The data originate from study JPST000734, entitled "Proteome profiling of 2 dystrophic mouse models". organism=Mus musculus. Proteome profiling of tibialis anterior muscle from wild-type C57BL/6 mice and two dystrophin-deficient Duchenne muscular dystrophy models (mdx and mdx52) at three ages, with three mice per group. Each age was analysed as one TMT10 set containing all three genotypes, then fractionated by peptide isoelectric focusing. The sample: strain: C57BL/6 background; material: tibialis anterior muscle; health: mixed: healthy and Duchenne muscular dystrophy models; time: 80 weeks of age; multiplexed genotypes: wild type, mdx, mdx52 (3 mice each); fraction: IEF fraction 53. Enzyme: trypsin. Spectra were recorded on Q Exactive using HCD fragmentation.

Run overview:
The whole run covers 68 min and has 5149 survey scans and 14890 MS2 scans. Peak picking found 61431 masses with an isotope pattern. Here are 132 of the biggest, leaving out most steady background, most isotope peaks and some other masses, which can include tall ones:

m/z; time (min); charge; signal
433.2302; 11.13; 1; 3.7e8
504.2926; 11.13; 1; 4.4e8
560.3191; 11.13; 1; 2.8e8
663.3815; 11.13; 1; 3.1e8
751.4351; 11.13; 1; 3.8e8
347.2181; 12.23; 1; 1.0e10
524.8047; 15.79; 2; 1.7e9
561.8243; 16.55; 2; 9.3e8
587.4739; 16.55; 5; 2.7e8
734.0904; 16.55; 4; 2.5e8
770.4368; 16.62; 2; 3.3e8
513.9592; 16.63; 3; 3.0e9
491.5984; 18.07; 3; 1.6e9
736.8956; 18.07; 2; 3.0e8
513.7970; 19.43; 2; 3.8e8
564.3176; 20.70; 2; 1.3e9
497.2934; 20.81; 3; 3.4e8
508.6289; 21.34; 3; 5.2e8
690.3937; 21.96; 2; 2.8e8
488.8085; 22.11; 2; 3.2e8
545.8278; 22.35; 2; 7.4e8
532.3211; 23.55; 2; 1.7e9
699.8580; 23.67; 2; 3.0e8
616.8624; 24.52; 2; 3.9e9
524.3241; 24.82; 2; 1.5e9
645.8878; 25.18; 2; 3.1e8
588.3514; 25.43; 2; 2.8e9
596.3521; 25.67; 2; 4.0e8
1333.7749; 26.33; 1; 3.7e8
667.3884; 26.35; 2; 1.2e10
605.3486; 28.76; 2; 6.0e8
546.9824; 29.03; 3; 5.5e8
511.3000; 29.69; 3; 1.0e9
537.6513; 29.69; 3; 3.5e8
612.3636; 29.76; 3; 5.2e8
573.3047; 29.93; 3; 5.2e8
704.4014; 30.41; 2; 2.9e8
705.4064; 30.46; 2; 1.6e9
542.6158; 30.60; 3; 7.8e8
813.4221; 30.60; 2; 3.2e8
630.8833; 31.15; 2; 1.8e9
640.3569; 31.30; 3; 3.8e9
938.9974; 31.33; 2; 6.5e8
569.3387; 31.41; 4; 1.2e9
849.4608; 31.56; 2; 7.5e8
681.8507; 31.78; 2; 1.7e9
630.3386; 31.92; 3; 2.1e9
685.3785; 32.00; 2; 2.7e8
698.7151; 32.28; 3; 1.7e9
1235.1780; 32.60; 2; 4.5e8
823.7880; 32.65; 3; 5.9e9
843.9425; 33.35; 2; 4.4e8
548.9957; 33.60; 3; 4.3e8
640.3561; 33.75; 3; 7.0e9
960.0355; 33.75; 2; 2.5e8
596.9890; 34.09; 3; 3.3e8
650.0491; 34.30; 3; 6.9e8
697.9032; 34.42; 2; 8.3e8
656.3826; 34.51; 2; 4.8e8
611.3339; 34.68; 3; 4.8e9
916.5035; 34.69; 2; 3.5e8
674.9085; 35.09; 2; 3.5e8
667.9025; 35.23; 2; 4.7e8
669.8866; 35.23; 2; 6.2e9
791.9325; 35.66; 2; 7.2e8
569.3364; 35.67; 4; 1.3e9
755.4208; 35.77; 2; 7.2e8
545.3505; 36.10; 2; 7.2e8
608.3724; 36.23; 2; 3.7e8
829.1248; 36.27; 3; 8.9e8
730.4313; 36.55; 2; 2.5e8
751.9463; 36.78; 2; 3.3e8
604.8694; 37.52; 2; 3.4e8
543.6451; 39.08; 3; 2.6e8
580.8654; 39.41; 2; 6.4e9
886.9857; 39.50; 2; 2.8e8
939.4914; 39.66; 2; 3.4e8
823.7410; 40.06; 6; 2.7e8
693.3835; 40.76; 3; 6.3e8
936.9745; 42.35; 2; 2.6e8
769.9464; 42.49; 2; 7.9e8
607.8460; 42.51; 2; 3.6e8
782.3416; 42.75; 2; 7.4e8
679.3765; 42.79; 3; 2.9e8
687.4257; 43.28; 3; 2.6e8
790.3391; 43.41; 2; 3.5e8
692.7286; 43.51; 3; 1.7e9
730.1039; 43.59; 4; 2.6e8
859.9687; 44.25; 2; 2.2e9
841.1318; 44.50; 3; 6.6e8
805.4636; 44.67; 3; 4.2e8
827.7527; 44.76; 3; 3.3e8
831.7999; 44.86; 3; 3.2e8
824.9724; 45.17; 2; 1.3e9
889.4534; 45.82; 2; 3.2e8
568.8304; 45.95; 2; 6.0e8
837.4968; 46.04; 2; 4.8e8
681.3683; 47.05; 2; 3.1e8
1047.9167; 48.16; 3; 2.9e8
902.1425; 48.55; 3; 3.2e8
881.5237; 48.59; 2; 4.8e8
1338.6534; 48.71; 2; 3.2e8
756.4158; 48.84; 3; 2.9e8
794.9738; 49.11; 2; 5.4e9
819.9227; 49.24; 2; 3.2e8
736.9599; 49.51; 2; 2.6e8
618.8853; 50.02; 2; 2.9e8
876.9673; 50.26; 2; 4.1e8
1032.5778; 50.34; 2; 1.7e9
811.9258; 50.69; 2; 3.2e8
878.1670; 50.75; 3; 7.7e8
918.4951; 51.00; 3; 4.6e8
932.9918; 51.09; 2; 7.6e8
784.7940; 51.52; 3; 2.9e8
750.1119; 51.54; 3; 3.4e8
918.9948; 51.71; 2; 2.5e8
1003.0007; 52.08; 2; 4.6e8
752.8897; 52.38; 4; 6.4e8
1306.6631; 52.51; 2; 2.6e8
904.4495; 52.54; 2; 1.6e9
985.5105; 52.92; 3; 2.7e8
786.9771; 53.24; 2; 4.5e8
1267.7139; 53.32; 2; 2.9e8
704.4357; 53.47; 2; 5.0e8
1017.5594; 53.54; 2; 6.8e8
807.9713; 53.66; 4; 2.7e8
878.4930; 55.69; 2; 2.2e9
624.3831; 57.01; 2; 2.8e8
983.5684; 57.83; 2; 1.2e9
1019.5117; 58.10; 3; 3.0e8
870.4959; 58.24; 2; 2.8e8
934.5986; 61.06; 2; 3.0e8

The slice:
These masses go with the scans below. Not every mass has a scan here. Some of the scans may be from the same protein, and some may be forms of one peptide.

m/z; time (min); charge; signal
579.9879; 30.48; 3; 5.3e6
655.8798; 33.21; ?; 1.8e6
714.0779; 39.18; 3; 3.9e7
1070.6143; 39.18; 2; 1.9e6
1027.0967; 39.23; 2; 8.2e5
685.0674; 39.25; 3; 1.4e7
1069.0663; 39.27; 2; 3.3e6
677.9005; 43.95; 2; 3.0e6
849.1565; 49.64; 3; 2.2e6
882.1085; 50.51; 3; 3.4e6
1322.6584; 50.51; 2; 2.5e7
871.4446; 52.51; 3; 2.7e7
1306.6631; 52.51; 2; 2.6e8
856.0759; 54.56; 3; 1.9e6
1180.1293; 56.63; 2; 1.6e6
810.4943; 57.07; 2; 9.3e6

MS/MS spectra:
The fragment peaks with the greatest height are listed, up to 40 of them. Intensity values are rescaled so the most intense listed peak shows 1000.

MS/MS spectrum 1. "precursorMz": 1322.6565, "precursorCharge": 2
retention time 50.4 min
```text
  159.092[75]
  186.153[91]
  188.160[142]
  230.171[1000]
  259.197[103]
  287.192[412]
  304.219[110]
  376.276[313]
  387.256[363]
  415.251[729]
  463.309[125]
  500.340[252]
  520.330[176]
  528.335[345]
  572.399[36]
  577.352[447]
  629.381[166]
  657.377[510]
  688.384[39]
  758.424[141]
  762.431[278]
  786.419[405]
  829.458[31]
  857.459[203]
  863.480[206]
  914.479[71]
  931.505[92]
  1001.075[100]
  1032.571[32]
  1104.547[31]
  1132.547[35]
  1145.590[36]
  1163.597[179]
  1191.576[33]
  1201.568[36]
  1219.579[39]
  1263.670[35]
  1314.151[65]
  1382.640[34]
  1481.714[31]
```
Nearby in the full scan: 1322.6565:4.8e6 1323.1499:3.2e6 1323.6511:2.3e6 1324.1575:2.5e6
Peaks accounted for: 376.276 = y1 | 463.309 = y2 | 520.330 = y3 | 577.352 = y4 | 762.431 = y6 | 863.480 = y7 | 1163.597 = y10 | 287.192 = b1 | 415.251 = b2 | 528.335 = b3 | 657.377 = b4 | 786.419 = b5 | 857.459 = b6 | 914.479 = b7 | 1132.547 = b8 | 1219.579 = b9 | 1382.640 = b10 | 1481.714 = b11 | 688.384 = y5-NH3 | 1145.590 = y10-H2O | 1201.568 = b9-H2O | 259.197 = a1 | 387.256 = a2 | 500.340 = a3 | 629.381 = a4 | 758.424 = a5 | 829.458 = a6 | 1104.547 = a8 | 1314.151 = p-NH3++ | 159.092 = immonium W | 230.171 = whole tag
Candidates:
1. [+229.1629]-GQIEEAGW[+31.9898]SYVGGWTGQGGSK[+229.1629]: probable, 90%
Protein: ATP-dependent 6-phosphofructokinase, muscle type (Pfkm, P47857)

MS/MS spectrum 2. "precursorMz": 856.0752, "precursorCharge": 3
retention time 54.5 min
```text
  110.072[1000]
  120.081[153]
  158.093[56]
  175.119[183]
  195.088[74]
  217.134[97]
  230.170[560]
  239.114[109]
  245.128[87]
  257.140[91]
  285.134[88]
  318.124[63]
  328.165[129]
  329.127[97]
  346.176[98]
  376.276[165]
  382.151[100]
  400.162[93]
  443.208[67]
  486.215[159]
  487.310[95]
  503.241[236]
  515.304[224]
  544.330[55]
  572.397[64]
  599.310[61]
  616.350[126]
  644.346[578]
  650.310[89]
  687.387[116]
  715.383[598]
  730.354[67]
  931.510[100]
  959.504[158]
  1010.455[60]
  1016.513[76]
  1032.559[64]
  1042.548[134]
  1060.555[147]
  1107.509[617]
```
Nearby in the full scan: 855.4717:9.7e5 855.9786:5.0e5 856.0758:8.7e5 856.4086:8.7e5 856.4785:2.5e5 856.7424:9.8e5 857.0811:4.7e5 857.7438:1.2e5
Peaks accounted for: 175.119 = y1 | 503.241 = y4 | 650.310 = y5 | 1010.455 = y8 | 1107.509 = y9 | 515.304 = b2 | 644.346 = b3 | 715.383 = b4 | 959.504 = b6 | 1060.555 = b7 | 599.310 = b8++ | 730.354 = b10++ | 158.093 = y1-NH3 | 318.124 = y2-NH3 | 486.215 = y4-NH3 | 1042.548 = b7-H2O | 487.310 = a2 | 616.350 = a3 | 687.387 = a4 | 931.510 = a6 | 1032.559 = a7 | 217.134 = internal PF-CO | 239.114 = internal TH | 245.128 = internal PF | 257.140 = internal HF-CO | 285.134 = internal HF | 328.165 = internal PFT-H2O | 329.127 = internal PAC[+57.0215] | 346.176 = internal PFT | 400.162 = internal HFD | 110.072 = immonium H | 120.081 = immonium F | 230.170 = whole tag
Candidates:
1. [+229.1629]-GK[+100.0160]EAPFTHFDPSC[+57.0215]LFPAC[+57.0215]R: probable, 90%
Protein: Carbonic anhydrase 3 (Ca3, P16015)

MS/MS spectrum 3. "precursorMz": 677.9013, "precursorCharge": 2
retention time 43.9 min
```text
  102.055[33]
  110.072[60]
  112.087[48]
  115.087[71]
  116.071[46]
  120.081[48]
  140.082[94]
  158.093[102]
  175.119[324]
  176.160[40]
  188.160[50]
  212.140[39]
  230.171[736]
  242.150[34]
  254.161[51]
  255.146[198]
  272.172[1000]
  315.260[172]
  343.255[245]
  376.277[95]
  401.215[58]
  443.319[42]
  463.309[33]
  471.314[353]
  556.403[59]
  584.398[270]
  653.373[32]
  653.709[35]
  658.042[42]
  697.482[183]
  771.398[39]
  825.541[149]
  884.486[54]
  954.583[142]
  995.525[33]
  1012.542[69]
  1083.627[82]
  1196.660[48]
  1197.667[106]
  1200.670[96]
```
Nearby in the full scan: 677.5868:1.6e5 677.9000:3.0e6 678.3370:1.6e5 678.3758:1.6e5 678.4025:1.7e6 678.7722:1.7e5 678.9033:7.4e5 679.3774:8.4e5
Peaks accounted for: 175.119 = y1 | 272.172 = y2 | 401.215 = y3 | 771.398 = y6 | 884.486 = y7 | 1012.542 = y8 | 343.255 = b1 | 471.314 = b2 | 584.398 = b3 | 697.482 = b4 | 825.541 = b5 | 954.583 = b6 | 1083.627 = b7 | 158.093 = y1-NH3 | 254.161 = y2-H2O | 255.146 = y2-NH3 | 995.525 = y8-NH3 | 315.260 = a1 | 443.319 = a2 | 556.403 = a3 | 242.150 = internal QL | 102.055 = immonium E | 112.087 = immonium R-NH3 | 230.171 = whole tag
Candidates:
1. [+229.1629]-IQLLQEEPR: secure, 99%
Protein: Myomegalin (Pde4dip, Q80YT7)

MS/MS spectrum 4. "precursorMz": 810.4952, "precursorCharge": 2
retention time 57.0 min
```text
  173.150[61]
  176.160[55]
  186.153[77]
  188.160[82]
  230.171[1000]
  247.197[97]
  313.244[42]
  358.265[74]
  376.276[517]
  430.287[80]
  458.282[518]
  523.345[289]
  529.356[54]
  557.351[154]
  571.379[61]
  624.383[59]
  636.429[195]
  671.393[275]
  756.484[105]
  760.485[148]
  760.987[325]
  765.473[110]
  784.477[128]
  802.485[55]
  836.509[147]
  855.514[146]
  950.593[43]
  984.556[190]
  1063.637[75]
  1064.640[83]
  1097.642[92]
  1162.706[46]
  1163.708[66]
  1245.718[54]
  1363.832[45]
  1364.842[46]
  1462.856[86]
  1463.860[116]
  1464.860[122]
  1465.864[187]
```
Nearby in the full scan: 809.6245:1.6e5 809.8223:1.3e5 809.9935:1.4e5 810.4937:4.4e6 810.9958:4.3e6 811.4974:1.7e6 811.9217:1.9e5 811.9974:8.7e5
Peaks accounted for: 376.276 = y1 | 523.345 = y2 | 636.429 = y3 | 765.473 = y4 | 836.509 = y5 | 1063.637 = y7 | 1162.706 = y8 | 458.282 = b1 | 557.351 = b2 | 671.393 = b3 | 784.477 = b4 | 855.514 = b5 | 984.556 = b6 | 1097.642 = b7 | 358.265 = y1-H2O | 430.287 = a1 | 529.356 = a2 | 756.484 = a4 | 230.171 = whole tag | 1064.640 = y7 iso1 | 1163.708 = y8 iso1
Candidates:
1. [+229.1629]-K[+100.0160]VNLAELFK[+229.1629]: probable, 90%
Protein: Peroxiredoxin-5, mitochondrial (Prdx5, P99029)

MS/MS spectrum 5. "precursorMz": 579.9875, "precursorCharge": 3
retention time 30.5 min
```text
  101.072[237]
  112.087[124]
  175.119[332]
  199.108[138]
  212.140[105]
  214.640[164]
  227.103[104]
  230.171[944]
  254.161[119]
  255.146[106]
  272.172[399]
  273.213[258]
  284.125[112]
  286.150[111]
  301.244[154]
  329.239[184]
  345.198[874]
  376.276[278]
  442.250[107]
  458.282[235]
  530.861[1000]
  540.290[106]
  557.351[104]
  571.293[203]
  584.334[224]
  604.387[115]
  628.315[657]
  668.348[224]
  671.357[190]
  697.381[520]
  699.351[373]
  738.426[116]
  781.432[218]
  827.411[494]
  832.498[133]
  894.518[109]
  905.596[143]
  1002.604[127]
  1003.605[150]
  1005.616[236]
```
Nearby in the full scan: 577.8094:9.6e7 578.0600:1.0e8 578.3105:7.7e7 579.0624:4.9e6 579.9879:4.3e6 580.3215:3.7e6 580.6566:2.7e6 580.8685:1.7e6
Peaks accounted for: 175.119 = y1 | 272.172 = y2 | 214.640 = y3++ | 584.334 = y10++ | 697.381 = y12++ | 345.198 = b1 | 442.250 = b2 | 571.293 = b3 | 628.315 = b4 | 699.351 = b5 | 827.411 = b6 | 254.161 = y2-H2O | 255.146 = y2-NH3 | 540.290 = y4-NH3 | 668.348 = y5-NH3 | 781.432 = y6-NH3 | 894.518 = y7-NH3 | 671.357 = a5 | 199.108 = internal PE-CO | 227.103 = internal PE | 284.125 = internal PEG | 286.150 = internal ER | 101.072 = immonium Q | 112.087 = immonium R-NH3 | 230.171 = whole tag
Candidates:
1. [+229.1629]-DPEGAQILQERPR: secure, 99%
Protein: Ubiquinone biosynthesis protein COQ4 homolog, mitochondrial (Coq4, Q8BGB8)

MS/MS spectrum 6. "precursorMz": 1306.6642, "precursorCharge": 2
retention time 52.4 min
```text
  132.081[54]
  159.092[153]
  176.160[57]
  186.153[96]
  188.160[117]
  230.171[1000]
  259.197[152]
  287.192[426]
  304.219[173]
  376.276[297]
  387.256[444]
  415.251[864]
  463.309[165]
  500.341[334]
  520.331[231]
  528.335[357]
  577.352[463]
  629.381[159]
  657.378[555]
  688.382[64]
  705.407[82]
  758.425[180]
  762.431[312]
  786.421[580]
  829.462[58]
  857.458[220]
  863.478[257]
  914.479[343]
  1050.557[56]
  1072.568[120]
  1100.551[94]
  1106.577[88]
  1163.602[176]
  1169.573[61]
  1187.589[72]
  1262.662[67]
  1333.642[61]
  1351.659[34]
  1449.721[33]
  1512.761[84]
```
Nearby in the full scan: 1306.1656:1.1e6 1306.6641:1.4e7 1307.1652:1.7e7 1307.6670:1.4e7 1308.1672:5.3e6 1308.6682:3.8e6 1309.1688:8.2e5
Against scan 1, this peptide measures about 31.98 Da lighter. The peaks in common include scan 1's b7, y1, y2, y3, y4, y6, y7 and y10. Shifted by that mass: that scan's b8 to 1100.551, b9 to 1187.589, b11 to 1449.721.
Peaks accounted for: 376.276 = y1 | 463.309 = y2 | 520.331 = y3 | 577.352 = y4 | 705.407 = y5 | 762.431 = y6 | 863.478 = y7 | 1106.577 = y9 | 1163.602 = y10 | 1262.662 = y11 | 1512.761 = y13 | 287.192 = b1 | 415.251 = b2 | 528.335 = b3 | 657.378 = b4 | 786.421 = b5 | 857.458 = b6 | 914.479 = b7 | 1100.551 = b8 | 1187.589 = b9 | 1449.721 = b11 | 688.382 = y5-NH3 | 1169.573 = b9-H2O | 259.197 = a1 | 387.256 = a2 | 500.341 = a3 | 629.381 = a4 | 758.425 = a5 | 829.462 = a6 | 1072.568 = a8 | 159.092 = immonium W | 230.171 = whole tag
Candidates:
1. [+229.1629]-GQIEEAGWSYVGGWTGQGGSK[+229.1629]: secure, 99%
Protein: ATP-dependent 6-phosphofructokinase, muscle type (Pfkm, P47857)

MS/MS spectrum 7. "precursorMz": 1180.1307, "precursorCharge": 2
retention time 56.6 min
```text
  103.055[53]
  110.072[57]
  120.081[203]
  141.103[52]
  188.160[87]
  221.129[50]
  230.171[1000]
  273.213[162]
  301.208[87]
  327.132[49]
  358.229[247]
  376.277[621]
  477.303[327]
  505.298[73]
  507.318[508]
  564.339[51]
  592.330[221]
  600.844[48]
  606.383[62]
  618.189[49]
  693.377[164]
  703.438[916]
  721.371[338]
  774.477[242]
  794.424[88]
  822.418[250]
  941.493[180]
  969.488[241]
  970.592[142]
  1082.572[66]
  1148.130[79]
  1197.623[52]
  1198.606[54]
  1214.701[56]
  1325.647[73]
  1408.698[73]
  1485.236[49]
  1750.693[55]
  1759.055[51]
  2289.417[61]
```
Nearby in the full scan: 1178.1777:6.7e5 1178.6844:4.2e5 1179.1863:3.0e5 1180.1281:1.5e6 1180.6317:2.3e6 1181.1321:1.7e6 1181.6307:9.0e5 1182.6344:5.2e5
Peaks accounted for: 376.277 = y1 | 507.318 = y2 | 606.383 = y3 | 703.438 = y4 | 774.477 = y5 | 301.208 = b1 | 358.229 = b2 | 505.298 = b3 | 592.330 = b4 | 721.371 = b5 | 822.418 = b6 | 969.488 = b7 | 1082.572 = b8 | 1325.647 = b10 | 970.592 = y7-CH4SO | 1408.698 = b11-CH4SO | 273.213 = a1 | 477.303 = a3 | 564.339 = a4 | 693.377 = a5 | 794.424 = a6 | 941.493 = a7 | 1148.130 = p-CH4SO++ | 120.081 = immonium F | 230.171 = whole tag
Candidates:
1. [+229.1629]-AGFSETFLNEM[+15.9949]IAPVMK[+229.1629]: secure, 99%
Protein: Prenylcysteine oxidase 1 (Pcyox1, Q9CQF9)

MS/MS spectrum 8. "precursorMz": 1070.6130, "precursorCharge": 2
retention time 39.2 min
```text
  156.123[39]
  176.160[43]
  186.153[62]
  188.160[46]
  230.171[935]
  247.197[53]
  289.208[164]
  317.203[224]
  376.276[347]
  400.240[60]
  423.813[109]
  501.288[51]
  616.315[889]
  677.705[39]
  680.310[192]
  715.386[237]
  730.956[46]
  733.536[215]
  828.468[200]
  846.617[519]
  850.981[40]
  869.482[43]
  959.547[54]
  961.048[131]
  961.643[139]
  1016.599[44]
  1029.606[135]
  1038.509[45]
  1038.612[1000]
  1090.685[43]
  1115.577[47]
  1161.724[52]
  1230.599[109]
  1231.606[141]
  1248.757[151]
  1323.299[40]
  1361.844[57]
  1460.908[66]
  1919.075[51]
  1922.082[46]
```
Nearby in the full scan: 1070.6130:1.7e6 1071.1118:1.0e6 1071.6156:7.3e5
Peaks accounted for: 376.276 = y1 | 733.536 = y2 | 846.617 = y3 | 961.643 = y4 | 1090.685 = y5 | 1161.724 = y6 | 1248.757 = y7 | 1361.844 = y8 | 1460.908 = y9 | 730.956 = y9++ | 317.203 = b1 | 680.310 = b4 | 400.240 = b2-CH4SO | 501.288 = b3-CH4SO | 616.315 = b4-CH4SO | 715.386 = b5-CH4SO | 828.468 = b6-CH4SO | 1115.577 = b9-CH4SO | 1230.599 = b10-CH4SO | 289.208 = a1 | 1038.612 = p-CH4SO++ | 230.171 = whole tag | 1231.606 = b10-CH4SO iso1
Candidates:
1. [+229.1629]-SM[+15.9949]TDVLSAEDIK[+229.1629]K[+229.1629]: secure, 99%
Protein: Parvalbumin alpha (Pvalb, P32848)

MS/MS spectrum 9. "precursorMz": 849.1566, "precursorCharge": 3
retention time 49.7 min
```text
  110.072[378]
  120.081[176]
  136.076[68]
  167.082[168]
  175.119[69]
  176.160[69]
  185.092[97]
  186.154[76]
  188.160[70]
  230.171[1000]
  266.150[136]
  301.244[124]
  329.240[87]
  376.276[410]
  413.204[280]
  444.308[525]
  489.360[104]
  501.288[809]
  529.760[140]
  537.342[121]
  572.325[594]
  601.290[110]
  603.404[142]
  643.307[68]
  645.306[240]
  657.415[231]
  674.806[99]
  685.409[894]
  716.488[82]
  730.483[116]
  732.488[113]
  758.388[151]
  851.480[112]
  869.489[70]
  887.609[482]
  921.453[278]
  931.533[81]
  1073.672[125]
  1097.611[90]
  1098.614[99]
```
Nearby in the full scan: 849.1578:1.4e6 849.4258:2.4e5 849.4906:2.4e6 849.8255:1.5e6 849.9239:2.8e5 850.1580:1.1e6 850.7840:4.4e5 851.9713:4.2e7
Peaks accounted for: 376.276 = y1 | 887.609 = y4 | 444.308 = y4++ | 1073.672 = y6 | 537.342 = y6++ | 329.240 = b1 | 501.288 = b3 | 572.325 = b4 | 685.409 = b5 | 869.489 = b7 | 1097.611 = b9 | 851.480 = b7-H2O | 301.244 = a1 | 657.415 = a5 | 167.082 = internal PS-H2O | 185.092 = internal PS | 413.204 = internal PSVE | 120.081 = immonium F | 230.171 = whole tag | 1098.614 = b9 iso1
Candidates:
1. [+229.1629]-VGDAIPSVEVFEGEPGK[+229.1629]K[+229.1629]: secure, 99%
Protein: Peroxiredoxin-5, mitochondrial (Prdx5, P99029)

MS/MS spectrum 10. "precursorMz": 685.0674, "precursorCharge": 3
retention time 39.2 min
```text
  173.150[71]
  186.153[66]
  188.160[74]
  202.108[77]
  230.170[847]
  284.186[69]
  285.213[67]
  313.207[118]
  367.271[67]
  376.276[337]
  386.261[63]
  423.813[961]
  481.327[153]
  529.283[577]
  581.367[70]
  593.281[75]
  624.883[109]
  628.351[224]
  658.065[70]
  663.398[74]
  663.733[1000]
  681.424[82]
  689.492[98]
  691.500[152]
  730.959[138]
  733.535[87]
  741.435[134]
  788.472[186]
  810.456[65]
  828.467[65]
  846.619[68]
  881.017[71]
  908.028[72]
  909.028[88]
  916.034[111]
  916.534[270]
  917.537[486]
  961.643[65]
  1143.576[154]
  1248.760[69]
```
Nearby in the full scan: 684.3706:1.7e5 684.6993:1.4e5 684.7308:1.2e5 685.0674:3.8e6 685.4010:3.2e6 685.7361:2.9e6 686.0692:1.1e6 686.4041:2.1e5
Relative to scan 8, the neutral mass is about 87.03 Da lighter. Shared peaks include scan 8's y1, y2, y3, y4, y7 and y9++. Shifted by that mass: scan 8's b4 to 593.281 (b3 here).
Peaks accounted for: 376.276 = y1 | 733.535 = y2 | 367.271 = y2++ | 846.619 = y3 | 423.813 = y3++ | 961.643 = y4 | 481.327 = y4++ | 581.367 = y6++ | 1248.760 = y7 | 624.883 = y7++ | 681.424 = y8++ | 730.959 = y9++ | 788.472 = y10++ | 593.281 = b3 | 529.283 = b3-CH4SO | 628.351 = b4-CH4SO | 741.435 = b5-CH4SO | 828.467 = b6-CH4SO | 1143.576 = b9-CH4SO | 663.733 = p-CH4SO+++ | 230.170 = whole tag
Candidates:
1. [+229.1629]-M[+15.9949]TDVLSAEDIK[+229.1629]K[+229.1629]: secure, 99%
Protein: Parvalbumin alpha (Pvalb, P32848)

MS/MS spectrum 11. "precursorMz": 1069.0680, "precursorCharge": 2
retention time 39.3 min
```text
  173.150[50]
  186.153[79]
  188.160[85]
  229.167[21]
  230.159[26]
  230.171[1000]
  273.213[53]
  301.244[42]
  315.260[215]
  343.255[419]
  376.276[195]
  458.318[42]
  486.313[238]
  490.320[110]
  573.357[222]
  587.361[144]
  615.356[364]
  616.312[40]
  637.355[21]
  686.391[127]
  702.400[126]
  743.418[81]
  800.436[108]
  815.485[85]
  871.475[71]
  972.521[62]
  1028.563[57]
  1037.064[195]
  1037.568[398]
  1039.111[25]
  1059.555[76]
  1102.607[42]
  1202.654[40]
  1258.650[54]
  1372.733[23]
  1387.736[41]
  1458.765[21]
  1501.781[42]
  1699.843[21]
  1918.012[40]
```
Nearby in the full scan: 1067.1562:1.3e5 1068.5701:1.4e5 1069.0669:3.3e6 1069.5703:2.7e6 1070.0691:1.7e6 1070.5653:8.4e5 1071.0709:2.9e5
Peaks accounted for: 376.276 = y1 | 490.320 = y2 | 637.355 = y3 | 343.255 = b1 | 486.313 = b2 | 615.356 = b3 | 686.391 = b4 | 743.418 = b5 | 800.436 = b6 | 871.475 = b7 | 972.521 = b8 | 1059.555 = b9 | 1258.650 = b11 | 573.357 = y3-CH4SO | 815.485 = y5-CH4SO | 1202.654 = y9-CH4SO | 1387.736 = y12-CH4SO | 315.260 = a1 | 458.318 = a2 | 587.361 = a3 | 1037.064 = p-CH4SO++ | 230.171 = whole tag | 1037.568 = p-CH4SO++ iso1
Candidates:
1. [+229.1629]-LE[+14.0157]EAGGATSAQVE[+14.0157]M[+15.9949]NK[+229.1629]: probable, 90%
Protein: Myosin-8 (Myh8, P13542)

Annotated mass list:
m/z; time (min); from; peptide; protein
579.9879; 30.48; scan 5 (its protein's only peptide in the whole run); [+229.1629]-DPEGAQILQERPR; Coq4 (rests on one peptide)
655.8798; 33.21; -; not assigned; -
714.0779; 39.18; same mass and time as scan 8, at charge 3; [+229.1629]-SM[+15.9949]TDVLSAEDIK[+229.1629]K[+229.1629]; Pvalb
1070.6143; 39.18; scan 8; [+229.1629]-SM[+15.9949]TDVLSAEDIK[+229.1629]K[+229.1629]; Pvalb
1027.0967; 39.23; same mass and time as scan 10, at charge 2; [+229.1629]-M[+15.9949]TDVLSAEDIK[+229.1629]K[+229.1629]; Pvalb
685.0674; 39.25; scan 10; [+229.1629]-M[+15.9949]TDVLSAEDIK[+229.1629]K[+229.1629]; Pvalb
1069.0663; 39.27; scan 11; [+229.1629]-LE[+14.0157]EAGGATSAQVE[+14.0157]M[+15.9949]NK[+229.1629]; Myh8
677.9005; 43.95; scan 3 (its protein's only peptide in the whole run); [+229.1629]-IQLLQEEPR; Pde4dip (rests on one peptide)
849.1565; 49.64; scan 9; [+229.1629]-VGDAIPSVEVFEGEPGK[+229.1629]K[+229.1629]; Prdx5
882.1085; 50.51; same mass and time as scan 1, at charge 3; [+229.1629]-GQIEEAGW[+31.9898]SYVGGWTGQGGSK[+229.1629]; Pfkm
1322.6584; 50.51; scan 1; [+229.1629]-GQIEEAGW[+31.9898]SYVGGWTGQGGSK[+229.1629]; Pfkm
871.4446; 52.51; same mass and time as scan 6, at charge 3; [+229.1629]-GQIEEAGWSYVGGWTGQGGSK[+229.1629]; Pfkm
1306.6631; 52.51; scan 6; [+229.1629]-GQIEEAGWSYVGGWTGQGGSK[+229.1629]; Pfkm
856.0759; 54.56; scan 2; [+229.1629]-GK[+100.0160]EAPFTHFDPSC[+57.0215]LFPAC[+57.0215]R; Ca3
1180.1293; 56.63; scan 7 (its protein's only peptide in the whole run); [+229.1629]-AGFSETFLNEM[+15.9949]IAPVMK[+229.1629]; Pcyox1 (rests on one peptide)
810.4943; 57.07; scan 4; [+229.1629]-K[+100.0160]VNLAELFK[+229.1629]; Prdx5

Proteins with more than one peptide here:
- Scans 4 and 9: 2 peptides of Peroxiredoxin-5, mitochondrial (Prdx5, P99029). These scans cover residues 54-79 of its 210 residues.
- Scans 8 and 10: 2 peptides of Parvalbumin alpha (Pvalb, P32848). These scans cover residues 2-14 of its 110 residues.